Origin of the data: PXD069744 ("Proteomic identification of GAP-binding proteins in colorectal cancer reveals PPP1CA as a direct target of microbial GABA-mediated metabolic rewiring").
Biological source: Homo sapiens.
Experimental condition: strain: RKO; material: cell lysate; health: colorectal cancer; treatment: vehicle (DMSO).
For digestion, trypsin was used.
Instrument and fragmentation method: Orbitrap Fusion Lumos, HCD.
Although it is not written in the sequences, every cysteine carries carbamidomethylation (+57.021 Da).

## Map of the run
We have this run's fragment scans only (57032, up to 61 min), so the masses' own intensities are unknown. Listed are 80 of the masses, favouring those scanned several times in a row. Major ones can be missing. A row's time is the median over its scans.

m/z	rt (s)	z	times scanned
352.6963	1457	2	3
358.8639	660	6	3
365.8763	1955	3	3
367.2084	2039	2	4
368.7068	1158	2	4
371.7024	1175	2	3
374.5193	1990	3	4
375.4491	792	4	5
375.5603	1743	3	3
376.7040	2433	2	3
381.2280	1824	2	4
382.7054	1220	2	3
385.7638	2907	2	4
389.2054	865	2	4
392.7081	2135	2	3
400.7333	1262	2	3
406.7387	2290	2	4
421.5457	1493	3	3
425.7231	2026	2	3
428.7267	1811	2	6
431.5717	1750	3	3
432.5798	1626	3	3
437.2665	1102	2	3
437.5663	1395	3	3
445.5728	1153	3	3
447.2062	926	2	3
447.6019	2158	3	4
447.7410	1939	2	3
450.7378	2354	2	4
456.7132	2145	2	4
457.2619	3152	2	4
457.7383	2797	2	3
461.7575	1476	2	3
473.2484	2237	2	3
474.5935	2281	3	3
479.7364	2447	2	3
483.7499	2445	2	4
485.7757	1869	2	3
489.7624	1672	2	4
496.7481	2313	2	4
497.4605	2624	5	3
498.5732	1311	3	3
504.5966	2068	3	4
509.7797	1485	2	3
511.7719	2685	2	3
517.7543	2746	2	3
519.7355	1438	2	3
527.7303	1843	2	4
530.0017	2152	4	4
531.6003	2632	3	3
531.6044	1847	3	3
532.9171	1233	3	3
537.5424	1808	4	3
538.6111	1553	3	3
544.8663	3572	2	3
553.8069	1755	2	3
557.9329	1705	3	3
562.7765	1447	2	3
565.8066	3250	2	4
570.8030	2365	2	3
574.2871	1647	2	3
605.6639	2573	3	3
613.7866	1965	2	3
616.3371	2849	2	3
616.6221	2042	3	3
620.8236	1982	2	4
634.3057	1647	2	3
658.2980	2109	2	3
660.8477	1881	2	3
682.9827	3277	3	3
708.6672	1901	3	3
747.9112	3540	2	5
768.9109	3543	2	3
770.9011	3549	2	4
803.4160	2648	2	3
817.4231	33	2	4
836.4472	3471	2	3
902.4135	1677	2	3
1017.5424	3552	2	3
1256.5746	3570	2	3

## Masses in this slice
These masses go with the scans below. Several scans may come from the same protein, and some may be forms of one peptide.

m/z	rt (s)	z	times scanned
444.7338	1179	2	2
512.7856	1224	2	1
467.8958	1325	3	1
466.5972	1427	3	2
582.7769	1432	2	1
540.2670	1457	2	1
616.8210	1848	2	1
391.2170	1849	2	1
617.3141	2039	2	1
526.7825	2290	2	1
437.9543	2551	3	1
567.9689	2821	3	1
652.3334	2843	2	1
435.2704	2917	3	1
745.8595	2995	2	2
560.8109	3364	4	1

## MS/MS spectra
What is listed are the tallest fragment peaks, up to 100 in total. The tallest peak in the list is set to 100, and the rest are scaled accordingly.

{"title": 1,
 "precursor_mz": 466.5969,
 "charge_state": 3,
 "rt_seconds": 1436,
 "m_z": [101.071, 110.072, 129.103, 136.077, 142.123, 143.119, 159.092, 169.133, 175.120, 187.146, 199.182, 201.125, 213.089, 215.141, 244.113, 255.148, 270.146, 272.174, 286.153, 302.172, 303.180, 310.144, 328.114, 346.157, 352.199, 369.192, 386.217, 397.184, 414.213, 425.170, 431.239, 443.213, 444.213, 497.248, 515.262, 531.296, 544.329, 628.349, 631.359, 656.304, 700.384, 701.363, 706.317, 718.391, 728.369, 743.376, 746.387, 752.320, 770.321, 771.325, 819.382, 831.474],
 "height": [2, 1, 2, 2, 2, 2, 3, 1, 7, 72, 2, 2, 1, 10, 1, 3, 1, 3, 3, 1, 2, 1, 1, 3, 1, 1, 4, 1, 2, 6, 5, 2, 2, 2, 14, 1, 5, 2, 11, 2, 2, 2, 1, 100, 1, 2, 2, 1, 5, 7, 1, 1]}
Fragment assignments: nothing assigned
Sequence: unassigned

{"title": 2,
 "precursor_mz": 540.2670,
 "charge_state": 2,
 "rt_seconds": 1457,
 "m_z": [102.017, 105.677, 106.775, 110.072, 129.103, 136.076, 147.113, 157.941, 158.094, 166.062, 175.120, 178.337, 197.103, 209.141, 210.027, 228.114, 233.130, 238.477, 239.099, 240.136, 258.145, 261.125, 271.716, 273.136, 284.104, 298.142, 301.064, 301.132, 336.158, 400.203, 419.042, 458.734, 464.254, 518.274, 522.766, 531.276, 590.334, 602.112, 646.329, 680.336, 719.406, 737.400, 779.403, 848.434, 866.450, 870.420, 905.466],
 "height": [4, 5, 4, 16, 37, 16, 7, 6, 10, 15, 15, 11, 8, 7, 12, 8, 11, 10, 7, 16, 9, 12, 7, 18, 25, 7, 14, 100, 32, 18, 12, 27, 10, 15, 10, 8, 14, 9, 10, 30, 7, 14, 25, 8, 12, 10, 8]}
Fragment assignments:
336.158	y3
464.254	y4
680.336	y6
779.403	y7
458.734	y8^2
301.132	b2
400.203	b3
273.136	a2
233.130	PY-CO internal
261.125	PY internal
110.072	H immonium
136.076	Y immonium
Sequence: YHVSEKPYG
Probability correct: 99%
Protein: NADH dehydrogenase [ubiquinone] 1 beta subcomplex subunit 6 (NDUFB6, O95139)

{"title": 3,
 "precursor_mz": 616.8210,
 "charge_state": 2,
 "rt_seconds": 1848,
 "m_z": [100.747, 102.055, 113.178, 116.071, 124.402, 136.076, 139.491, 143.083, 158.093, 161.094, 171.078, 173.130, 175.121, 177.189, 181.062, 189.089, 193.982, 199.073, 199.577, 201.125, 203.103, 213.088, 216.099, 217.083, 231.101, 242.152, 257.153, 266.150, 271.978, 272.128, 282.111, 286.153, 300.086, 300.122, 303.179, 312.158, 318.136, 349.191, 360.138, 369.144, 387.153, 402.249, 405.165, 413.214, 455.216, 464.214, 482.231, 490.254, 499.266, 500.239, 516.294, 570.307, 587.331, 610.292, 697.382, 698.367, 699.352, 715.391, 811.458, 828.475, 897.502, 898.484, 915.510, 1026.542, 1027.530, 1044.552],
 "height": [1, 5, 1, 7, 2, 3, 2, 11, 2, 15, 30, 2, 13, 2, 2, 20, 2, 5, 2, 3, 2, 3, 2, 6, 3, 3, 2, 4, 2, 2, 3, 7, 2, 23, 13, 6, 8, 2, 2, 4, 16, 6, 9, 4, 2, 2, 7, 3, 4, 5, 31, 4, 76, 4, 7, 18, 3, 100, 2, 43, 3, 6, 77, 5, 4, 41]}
Fragment assignments:
175.121	y1
303.179	y2
402.249	y3
516.294	y4
587.331	y5
715.391	y6
828.475	y7
915.510	y8
1044.552	y9
189.089	b2
318.136	b3
405.165	b4
158.093	y1-NH3
286.153	y2-NH3
499.266	y4-NH3
570.307	y5-NH3
698.367	y6-NH3
897.502	y8-H2O
898.484	y8-NH3
1026.542	y9-H2O
1027.530	y9-NH3
171.078	b2-H2O
300.122	b3-H2O
387.153	b4-H2O
500.239	b5-H2O
161.094	a2
173.130	SL-CO internal
199.073	ES-H2O internal
201.125	SL internal
203.103	TE-CO internal
213.088	TE-H2O internal
217.083	ES internal
231.101	TE internal
242.152	LQ internal
102.055	E immonium
Sequence: STESLQANVQR
Probability correct: 99%
Protein: Large ribosomal subunit protein eL13 (RPL13, P26373)

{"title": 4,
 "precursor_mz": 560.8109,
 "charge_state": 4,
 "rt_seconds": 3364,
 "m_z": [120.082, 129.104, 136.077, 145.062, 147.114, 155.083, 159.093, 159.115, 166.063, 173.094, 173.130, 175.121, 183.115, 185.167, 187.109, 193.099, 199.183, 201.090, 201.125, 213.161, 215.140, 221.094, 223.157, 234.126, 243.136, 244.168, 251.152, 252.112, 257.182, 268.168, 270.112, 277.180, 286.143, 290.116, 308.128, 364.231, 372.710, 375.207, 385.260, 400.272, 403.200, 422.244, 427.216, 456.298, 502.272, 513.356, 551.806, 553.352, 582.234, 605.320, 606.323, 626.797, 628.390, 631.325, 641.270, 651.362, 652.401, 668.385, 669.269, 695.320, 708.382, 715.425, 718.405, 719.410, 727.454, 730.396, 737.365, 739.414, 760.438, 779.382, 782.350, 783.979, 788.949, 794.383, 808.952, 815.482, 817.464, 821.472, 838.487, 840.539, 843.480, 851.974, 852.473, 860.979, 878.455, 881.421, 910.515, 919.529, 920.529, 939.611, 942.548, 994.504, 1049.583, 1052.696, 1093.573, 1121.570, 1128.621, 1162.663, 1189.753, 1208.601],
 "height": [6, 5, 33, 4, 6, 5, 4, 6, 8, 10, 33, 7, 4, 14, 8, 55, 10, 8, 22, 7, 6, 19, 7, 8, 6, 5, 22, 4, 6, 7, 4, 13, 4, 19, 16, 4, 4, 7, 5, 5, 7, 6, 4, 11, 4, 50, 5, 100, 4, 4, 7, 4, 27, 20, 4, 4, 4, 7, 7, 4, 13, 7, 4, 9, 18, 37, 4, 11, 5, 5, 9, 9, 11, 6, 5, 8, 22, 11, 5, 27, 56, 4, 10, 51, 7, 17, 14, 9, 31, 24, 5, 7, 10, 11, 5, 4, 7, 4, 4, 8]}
Fragment assignments:
147.114	y1
244.168	y2
400.272	y3
513.356	y4
257.182	y4^2
628.390	y5
727.454	y6
364.231	y6^2
840.539	y7
939.611	y8
1052.696	y9
1189.753	y10
652.401	y11^2
760.438	y13^2
788.949	y14^2
817.464	y15^2
860.979	y16^2
910.515	y17^2
221.094	b2
308.128	b3
129.104	y1-H2O
808.952	y15-NH3^2
851.974	y16-H2O^2
852.473	y16-NH3^2
290.116	b3-H2O
403.200	b4-H2O
502.272	b5-H2O
193.099	a2
136.077	Y immonium
Sequence: GYSLVSGGTDNHLVLVDLRPK
Probability correct: 99%
Protein: Serine hydroxymethyltransferase, mitochondrial (SHMT2, P34897)

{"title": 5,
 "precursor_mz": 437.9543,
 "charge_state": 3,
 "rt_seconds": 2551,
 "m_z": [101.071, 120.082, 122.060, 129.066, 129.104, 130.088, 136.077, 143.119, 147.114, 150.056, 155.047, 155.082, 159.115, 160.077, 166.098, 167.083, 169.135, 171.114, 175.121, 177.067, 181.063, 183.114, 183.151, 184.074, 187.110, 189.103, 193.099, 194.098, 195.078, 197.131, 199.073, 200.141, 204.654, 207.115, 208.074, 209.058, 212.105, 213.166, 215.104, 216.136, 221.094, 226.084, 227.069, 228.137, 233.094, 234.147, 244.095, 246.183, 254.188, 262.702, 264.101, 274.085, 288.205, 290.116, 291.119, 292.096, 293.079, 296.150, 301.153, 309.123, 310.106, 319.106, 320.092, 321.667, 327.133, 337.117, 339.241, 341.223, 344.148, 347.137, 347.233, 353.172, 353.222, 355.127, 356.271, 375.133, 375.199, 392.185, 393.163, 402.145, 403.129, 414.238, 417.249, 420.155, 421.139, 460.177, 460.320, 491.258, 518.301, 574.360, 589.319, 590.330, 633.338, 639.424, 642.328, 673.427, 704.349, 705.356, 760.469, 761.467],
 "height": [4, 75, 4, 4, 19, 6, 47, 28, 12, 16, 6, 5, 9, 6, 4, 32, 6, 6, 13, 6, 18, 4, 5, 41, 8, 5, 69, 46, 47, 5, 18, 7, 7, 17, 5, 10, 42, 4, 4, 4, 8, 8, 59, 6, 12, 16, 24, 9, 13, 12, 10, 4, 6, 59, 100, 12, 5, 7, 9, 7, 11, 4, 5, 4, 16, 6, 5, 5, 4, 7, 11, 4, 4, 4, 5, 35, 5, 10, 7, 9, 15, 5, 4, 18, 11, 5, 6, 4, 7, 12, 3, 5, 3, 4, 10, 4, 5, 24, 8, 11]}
Fragment assignments:
147.114	y1
234.147	y2
347.233	y3
460.320	y4
574.360	y5
673.427	y6
760.469	y7
129.104	b2^2
356.271	b3
639.424	b6
130.088	y1-NH3
216.136	y2-H2O
339.241	b3-NH3
Sequence: KKVPVSVNLLSK
Probability correct: 90%
Protein: Ribosomal L1 domain-containing protein 1 (RSL1D1, O76021)

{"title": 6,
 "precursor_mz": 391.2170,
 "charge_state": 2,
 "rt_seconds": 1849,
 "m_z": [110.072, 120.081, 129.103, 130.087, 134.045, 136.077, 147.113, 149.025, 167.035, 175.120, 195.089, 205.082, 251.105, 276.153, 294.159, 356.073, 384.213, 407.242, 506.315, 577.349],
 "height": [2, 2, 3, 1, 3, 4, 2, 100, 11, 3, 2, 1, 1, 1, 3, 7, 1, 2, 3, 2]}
Fragment assignments:
134.045	y1
205.082	y2
195.089	b2
294.159	b3
407.242	b4
506.315	b5
577.349	b6
110.072	H immonium
Sequence: HGVIVAAD
Probability correct: 90%
Protein: Proteasome subunit beta type-5 (PSMB5, P28074)

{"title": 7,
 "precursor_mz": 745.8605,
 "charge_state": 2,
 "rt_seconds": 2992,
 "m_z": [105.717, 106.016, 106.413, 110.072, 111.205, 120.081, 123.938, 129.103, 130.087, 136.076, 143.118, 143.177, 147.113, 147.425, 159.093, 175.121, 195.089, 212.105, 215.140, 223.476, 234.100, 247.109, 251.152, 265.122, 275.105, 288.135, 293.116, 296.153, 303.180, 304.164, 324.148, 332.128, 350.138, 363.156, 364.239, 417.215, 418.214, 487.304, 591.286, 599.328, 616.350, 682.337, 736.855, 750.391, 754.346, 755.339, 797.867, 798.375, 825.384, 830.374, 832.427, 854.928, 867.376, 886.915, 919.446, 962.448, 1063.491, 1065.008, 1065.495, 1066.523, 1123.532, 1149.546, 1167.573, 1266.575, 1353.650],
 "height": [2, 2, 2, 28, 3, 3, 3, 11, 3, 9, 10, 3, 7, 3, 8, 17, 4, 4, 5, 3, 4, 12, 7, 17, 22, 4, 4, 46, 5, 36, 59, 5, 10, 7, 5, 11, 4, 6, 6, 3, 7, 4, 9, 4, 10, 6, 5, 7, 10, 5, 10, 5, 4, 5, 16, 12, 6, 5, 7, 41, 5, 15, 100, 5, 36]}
Fragment assignments:
175.121	y1
487.304	y4
616.350	y5
832.427	y7
919.446	y8
1066.523	y9
1167.573	y10
1353.650	y11
324.148	b2
599.328	y5-NH3
1149.546	y10-H2O
296.153	a2
736.855	prec-H2O^2
288.135	WT internal
110.072	H immonium
120.081	F immonium
159.093	W immonium
Sequence: HWTFSSEEQLAR
Probability correct: 99%
Protein: Cyclin-H (CCNH, P51946)

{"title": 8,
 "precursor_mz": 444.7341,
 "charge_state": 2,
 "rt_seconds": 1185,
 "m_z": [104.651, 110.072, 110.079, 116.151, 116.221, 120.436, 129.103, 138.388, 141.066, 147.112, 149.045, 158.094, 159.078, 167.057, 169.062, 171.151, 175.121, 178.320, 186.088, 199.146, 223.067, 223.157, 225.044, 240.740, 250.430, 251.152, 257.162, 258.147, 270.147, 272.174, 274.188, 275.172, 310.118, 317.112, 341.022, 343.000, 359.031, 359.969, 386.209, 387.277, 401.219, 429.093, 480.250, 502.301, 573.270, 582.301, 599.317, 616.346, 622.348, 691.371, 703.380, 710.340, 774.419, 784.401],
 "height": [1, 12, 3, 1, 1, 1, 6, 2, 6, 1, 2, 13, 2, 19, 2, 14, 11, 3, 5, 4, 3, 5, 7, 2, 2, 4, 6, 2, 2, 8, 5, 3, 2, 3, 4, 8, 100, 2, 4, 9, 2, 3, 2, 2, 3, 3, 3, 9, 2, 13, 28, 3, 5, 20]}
Fragment assignments:
175.121	y1
274.188	y2
387.277	y3
502.301	y4
616.346	y5
703.380	y6
774.419	y7
186.088	b2
257.162	y2-NH3
599.317	y5-NH3
169.062	b2-NH3
158.094	a2
317.112	SND internal
Sequence: NASNDIVR
Probability correct: 99%
Protein: 26S proteasome non-ATPase regulatory subunit 1 (PSMD1, Q99460)

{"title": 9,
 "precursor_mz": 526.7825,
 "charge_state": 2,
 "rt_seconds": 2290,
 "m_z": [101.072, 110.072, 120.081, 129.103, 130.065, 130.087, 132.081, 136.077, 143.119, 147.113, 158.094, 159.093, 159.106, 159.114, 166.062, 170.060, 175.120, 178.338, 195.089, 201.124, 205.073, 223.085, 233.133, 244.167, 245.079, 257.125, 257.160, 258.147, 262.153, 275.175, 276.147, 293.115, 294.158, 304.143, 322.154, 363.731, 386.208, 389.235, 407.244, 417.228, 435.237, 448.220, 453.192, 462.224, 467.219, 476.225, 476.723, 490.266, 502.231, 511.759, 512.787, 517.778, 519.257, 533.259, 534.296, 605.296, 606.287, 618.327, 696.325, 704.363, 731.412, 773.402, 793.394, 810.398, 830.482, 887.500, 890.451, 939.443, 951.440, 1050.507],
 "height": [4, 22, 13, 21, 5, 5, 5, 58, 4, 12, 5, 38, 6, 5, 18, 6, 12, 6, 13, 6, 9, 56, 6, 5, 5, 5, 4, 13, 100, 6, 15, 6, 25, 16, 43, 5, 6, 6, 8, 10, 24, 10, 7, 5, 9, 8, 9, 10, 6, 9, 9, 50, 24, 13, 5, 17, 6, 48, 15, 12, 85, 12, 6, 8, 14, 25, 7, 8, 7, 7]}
Fragment assignments:
175.120	y1
262.153	y2
448.220	y4
519.257	y5
618.327	y6
731.412	y7
830.482	y8
887.500	y9
166.062	b1
223.085	b2
322.154	b3
435.237	b4
158.094	y1-NH3
502.231	y5-NH3
205.073	b2-H2O
304.143	b3-H2O
417.228	b4-H2O
773.402	b8-H2O
195.089	a2
294.158	a3
407.244	a4
517.778	prec-H2O^2
110.072	H immonium
Sequence: [Formyl]-HGVIVAADSR
Probability correct: 90%
Protein: Proteasome subunit beta type-5 (PSMB5, P28074)

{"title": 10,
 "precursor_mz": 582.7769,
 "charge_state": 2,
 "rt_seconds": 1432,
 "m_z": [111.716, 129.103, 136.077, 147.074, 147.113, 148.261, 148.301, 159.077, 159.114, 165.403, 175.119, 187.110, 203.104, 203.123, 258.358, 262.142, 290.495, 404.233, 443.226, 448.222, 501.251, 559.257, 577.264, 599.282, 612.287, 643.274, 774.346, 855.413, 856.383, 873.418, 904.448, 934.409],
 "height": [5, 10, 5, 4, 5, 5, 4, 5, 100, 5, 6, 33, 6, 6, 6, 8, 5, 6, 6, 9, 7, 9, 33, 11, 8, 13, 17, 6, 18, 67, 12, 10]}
Fragment assignments: nothing assigned
Sequence: unknown

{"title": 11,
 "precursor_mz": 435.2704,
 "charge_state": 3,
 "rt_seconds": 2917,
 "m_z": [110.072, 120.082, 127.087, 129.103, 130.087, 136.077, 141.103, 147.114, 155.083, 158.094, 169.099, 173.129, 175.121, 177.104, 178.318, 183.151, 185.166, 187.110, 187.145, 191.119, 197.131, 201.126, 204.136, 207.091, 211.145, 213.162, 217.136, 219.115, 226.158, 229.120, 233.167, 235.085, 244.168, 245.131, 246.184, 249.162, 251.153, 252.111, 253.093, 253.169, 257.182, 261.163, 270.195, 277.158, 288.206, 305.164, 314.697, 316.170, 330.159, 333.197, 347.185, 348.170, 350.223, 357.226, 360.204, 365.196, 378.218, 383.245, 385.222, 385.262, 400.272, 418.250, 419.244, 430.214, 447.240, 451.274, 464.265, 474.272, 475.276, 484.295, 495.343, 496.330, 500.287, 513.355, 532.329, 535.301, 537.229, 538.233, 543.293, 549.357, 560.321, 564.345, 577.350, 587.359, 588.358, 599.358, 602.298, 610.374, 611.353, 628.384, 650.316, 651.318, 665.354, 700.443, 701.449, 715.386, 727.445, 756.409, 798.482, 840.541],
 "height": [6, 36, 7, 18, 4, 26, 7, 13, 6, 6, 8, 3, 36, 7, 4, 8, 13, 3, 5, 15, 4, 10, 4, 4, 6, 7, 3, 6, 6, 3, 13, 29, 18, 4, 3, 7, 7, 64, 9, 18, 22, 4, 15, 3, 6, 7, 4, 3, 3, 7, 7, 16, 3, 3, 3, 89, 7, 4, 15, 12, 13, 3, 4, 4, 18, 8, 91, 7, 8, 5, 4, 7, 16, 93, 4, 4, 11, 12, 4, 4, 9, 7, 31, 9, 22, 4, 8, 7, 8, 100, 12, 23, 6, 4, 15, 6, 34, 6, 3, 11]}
Compared with scan 4, the neutral mass is about 936.43 Da lighter. The peaks in common include scan 4's y1, y2, y3, y4, y4^2, y5, y6 and y7.
Fragment assignments:
147.114	y1
244.168	y2
400.272	y3
513.355	y4
257.182	y4^2
628.384	y5
314.697	y5^2
727.445	y6
840.541	y7
252.111	b2
365.196	b3
464.265	b4
577.350	b5
129.103	y1-H2O
130.087	y1-NH3
226.158	y2-H2O
383.245	y3-NH3
495.343	y4-H2O
496.330	y4-NH3
610.374	y5-H2O
611.353	y5-NH3
235.085	b2-NH3
347.185	b3-H2O
348.170	b3-NH3
447.240	b4-NH3
560.321	b5-NH3
549.357	a5
185.166	LV-CO internal
201.126	DL-CO internal
213.162	LV internal
229.120	DL internal
251.153	HL internal
270.195	LR internal
350.223	HLV internal
385.222	DLR internal
484.295	VDLR internal
110.072	H immonium
Sequence: NHLVLVDLRPK
Probability correct: 99%
Protein: Serine hydroxymethyltransferase, mitochondrial (SHMT2, P34897)

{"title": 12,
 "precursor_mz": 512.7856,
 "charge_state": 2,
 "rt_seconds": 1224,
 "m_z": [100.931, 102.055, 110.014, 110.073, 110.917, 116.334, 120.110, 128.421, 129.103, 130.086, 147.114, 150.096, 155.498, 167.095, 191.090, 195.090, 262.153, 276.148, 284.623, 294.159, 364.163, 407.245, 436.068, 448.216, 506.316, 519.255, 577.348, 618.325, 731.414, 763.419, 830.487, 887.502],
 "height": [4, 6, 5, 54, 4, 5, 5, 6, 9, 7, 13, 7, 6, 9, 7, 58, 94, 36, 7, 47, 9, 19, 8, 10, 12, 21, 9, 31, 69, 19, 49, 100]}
Compared with scan 9, this peptide measures about 27.99 Da lighter. The peaks in common include scan 9's y2, y4, y5, y6, y7, y8 and y9. Shifted by that mass: that scan's b2 to 195.090, b3 to 294.159, b4 to 407.245.
Fragment assignments:
262.153	y2
448.216	y4
519.255	y5
618.325	y6
731.414	y7
830.487	y8
887.502	y9
195.090	b2
294.159	b3
407.245	b4
506.316	b5
577.348	b6
763.419	b8
276.148	b3-H2O
167.095	a2
110.073	H immonium
Sequence: HGVIVAADSR
Probability correct: 99%
Protein: Proteasome subunit beta type-5 (PSMB5, P28074)

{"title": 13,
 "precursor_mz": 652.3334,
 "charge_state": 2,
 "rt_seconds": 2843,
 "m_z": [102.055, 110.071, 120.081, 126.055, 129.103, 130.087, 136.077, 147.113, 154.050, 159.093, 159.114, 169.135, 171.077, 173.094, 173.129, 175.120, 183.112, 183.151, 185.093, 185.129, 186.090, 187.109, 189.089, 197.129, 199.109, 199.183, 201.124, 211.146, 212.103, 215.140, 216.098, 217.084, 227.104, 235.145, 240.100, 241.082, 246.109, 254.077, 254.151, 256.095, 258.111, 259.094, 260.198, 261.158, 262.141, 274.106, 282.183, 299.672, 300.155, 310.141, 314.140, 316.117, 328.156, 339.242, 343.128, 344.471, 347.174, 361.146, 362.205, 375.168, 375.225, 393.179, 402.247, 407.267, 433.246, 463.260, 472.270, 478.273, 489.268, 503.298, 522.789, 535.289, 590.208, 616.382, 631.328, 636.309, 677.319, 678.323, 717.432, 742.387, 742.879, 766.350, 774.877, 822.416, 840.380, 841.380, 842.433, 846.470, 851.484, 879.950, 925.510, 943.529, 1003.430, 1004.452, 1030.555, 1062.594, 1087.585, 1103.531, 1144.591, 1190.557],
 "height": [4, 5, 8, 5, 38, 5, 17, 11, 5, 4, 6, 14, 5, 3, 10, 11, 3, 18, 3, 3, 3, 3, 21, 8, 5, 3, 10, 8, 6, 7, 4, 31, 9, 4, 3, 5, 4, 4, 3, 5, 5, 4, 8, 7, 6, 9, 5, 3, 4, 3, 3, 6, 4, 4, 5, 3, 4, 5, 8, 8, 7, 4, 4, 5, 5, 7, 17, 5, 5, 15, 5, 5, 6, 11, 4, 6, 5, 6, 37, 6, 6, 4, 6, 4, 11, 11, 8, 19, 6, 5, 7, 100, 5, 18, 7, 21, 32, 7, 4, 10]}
Fragment assignments:
175.120	y1
402.247	y3
503.298	y4
616.382	y5
717.432	y6
846.470	y7
943.529	y8
472.270	y8^2
1030.555	y9
1087.585	y10
217.084	b2
274.106	b3
925.510	y8-H2O
463.260	y8-H2O^2
535.289	y10-H2O^2
256.095	b3-H2O
343.128	b4-H2O
189.089	a2
246.109	a3
314.140	SPE internal
102.055	E immonium
Sequence: SEGSPETLTNLR
Probability correct: 99%
Protein: Very-long-chain (3R)-3-hydroxyacyl-CoA dehydratase 3 (HACD3, Q9P035)

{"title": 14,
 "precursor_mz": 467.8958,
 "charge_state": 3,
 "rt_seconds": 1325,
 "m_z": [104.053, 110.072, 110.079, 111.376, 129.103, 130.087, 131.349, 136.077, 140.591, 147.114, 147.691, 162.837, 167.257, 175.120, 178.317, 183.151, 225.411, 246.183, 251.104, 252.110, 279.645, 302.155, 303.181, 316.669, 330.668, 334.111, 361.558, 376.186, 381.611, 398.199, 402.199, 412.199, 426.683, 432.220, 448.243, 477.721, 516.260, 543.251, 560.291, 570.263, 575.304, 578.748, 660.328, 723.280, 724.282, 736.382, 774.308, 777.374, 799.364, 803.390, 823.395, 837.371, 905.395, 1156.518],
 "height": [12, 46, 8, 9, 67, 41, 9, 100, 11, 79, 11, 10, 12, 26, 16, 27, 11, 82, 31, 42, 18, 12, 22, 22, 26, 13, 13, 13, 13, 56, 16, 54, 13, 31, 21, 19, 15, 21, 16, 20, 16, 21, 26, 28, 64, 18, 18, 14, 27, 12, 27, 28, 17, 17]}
Fragment assignments:
147.114	y1
246.183	y2
448.243	y4
799.364	y7
252.110	b3
302.155	b6^2
660.328	b7
330.668	b7^2
823.395	b8
412.199	b8^2
477.721	b9^2
578.748	b11^2
129.103	y1-H2O
130.087	y1-NH3
334.111	MSD internal
104.053	M immonium
110.072	H immonium
136.077	Y immonium
Sequence: GGHLTHGYMSDVK
Probability correct: 99%
Protein: Serine hydroxymethyltransferase, mitochondrial (SHMT2, P34897)

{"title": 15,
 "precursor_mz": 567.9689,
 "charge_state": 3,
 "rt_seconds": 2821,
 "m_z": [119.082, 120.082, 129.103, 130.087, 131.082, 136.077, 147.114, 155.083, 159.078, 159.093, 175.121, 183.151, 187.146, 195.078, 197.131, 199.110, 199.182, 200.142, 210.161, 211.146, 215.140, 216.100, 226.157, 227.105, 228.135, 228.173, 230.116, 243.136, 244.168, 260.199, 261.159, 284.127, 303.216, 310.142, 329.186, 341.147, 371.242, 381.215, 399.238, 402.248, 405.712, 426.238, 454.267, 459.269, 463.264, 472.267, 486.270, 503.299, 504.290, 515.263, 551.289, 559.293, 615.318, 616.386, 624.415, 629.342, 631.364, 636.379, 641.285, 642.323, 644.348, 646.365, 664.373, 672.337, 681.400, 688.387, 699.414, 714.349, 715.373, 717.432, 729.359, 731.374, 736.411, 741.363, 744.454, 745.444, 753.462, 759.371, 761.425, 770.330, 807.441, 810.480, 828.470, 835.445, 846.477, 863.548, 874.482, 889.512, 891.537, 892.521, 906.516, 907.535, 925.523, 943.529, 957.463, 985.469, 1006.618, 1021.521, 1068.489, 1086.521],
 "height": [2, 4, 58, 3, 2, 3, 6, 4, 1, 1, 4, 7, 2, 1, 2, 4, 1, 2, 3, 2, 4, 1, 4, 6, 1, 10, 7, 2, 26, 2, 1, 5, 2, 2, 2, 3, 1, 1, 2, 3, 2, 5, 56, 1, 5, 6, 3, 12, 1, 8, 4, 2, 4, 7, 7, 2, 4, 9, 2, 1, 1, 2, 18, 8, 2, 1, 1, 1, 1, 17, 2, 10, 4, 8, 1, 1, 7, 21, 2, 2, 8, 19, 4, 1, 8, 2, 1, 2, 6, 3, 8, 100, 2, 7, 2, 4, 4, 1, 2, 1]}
Relative to scan 13, the neutral mass is about 398.23 Da heavier. Recurring here: scan 13's y1, y3, y4, y5, y6, y7, y8 and y8^2. Shifted by that mass: that scan's b2 to 615.318 (b5 here), b3 to 672.337 (b6 here).
Fragment assignments:
175.121	y1
402.248	y3
503.299	y4
616.386	y5
717.432	y6
846.477	y7
943.529	y8
472.267	y8^2
399.238	b3
486.270	b4
615.318	b5
672.337	b6
759.371	b7
985.469	b9
1086.521	b10
699.414	y6-H2O
828.470	y7-H2O
925.523	y8-H2O
463.264	y8-H2O^2
741.363	b7-H2O
642.323	b12-NH3^2
371.242	a3
731.374	a7
329.186	LTN internal
Sequence: RLESEGSPETLTNLR
Probability correct: 99%
Protein: Very-long-chain (3R)-3-hydroxyacyl-CoA dehydratase 3 (HACD3, Q9P035)

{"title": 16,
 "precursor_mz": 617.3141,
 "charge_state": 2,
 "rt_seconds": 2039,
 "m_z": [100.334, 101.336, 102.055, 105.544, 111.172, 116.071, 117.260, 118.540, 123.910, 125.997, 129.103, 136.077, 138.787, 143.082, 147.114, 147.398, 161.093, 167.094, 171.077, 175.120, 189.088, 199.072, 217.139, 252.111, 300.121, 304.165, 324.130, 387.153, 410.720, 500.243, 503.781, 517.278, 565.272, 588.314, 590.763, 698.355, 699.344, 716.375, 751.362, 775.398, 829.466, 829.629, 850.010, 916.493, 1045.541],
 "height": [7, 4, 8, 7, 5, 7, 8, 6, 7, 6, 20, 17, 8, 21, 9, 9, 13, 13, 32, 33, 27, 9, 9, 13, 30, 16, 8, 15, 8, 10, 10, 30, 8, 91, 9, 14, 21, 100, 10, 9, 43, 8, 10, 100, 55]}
Against scan 3, this peptide measures about 0.99 Da heavier. Shared peaks include that scan's b2 and y1. Shifted by that mass: that scan's y2 to 304.165, y4 to 517.278, y5 to 588.314, y6 to 716.375, y7 to 829.466.
Fragment assignments:
175.120	y1
304.165	y2
517.278	y4
588.314	y5
716.375	y6
829.466	y7
916.493	y8
1045.541	y9
189.088	b2
171.077	b2-H2O
300.121	b3-H2O
387.153	b4-H2O
500.243	b5-H2O
699.344	b7-H2O
161.093	a2
102.055	E immonium
Sequence: STESLQANVQ[Deamidated]R
Probability correct: 95%
Protein: Large ribosomal subunit protein eL13 (RPL13, P26373)

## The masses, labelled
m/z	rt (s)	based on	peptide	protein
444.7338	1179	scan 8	NASNDIVR	PSMD1
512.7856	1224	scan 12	HGVIVAADSR	PSMB5
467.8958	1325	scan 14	GGHLTHGYMSDVK	SHMT2
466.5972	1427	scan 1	not assigned	-
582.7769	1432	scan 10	not assigned	-
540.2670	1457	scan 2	YHVSEKPYG	NDUFB6
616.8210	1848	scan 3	STESLQANVQR	RPL13
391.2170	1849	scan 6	HGVIVAAD	PSMB5
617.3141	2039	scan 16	STESLQANVQ[Deamidated]R	RPL13
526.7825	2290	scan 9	[Formyl]-HGVIVAADSR	PSMB5
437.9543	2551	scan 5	KKVPVSVNLLSK	RSL1D1
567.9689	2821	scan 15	RLESEGSPETLTNLR	HACD3
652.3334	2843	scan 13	SEGSPETLTNLR	HACD3
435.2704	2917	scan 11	NHLVLVDLRPK	SHMT2
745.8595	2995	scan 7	HWTFSSEEQLAR	CCNH
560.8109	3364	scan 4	GYSLVSGGTDNHLVLVDLRPK	SHMT2

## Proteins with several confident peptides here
- Scans 4, 11 and 14: 3 peptides of Serine hydroxymethyltransferase, mitochondrial (SHMT2, P34897). These scans cover residues 169-181 and 369-389 of its 504 residues.
- Scans 6, 9 and 12: 2 peptides of Proteasome subunit beta type-5 (PSMB5, P28074). These scans cover residues 69-78 of its 263 residues.
- Scans 13 and 15: 2 peptides of Very-long-chain (3R)-3-hydroxyacyl-CoA dehydratase 3 (HACD3, Q9P035). These scans cover residues 132-146 of its 362 residues.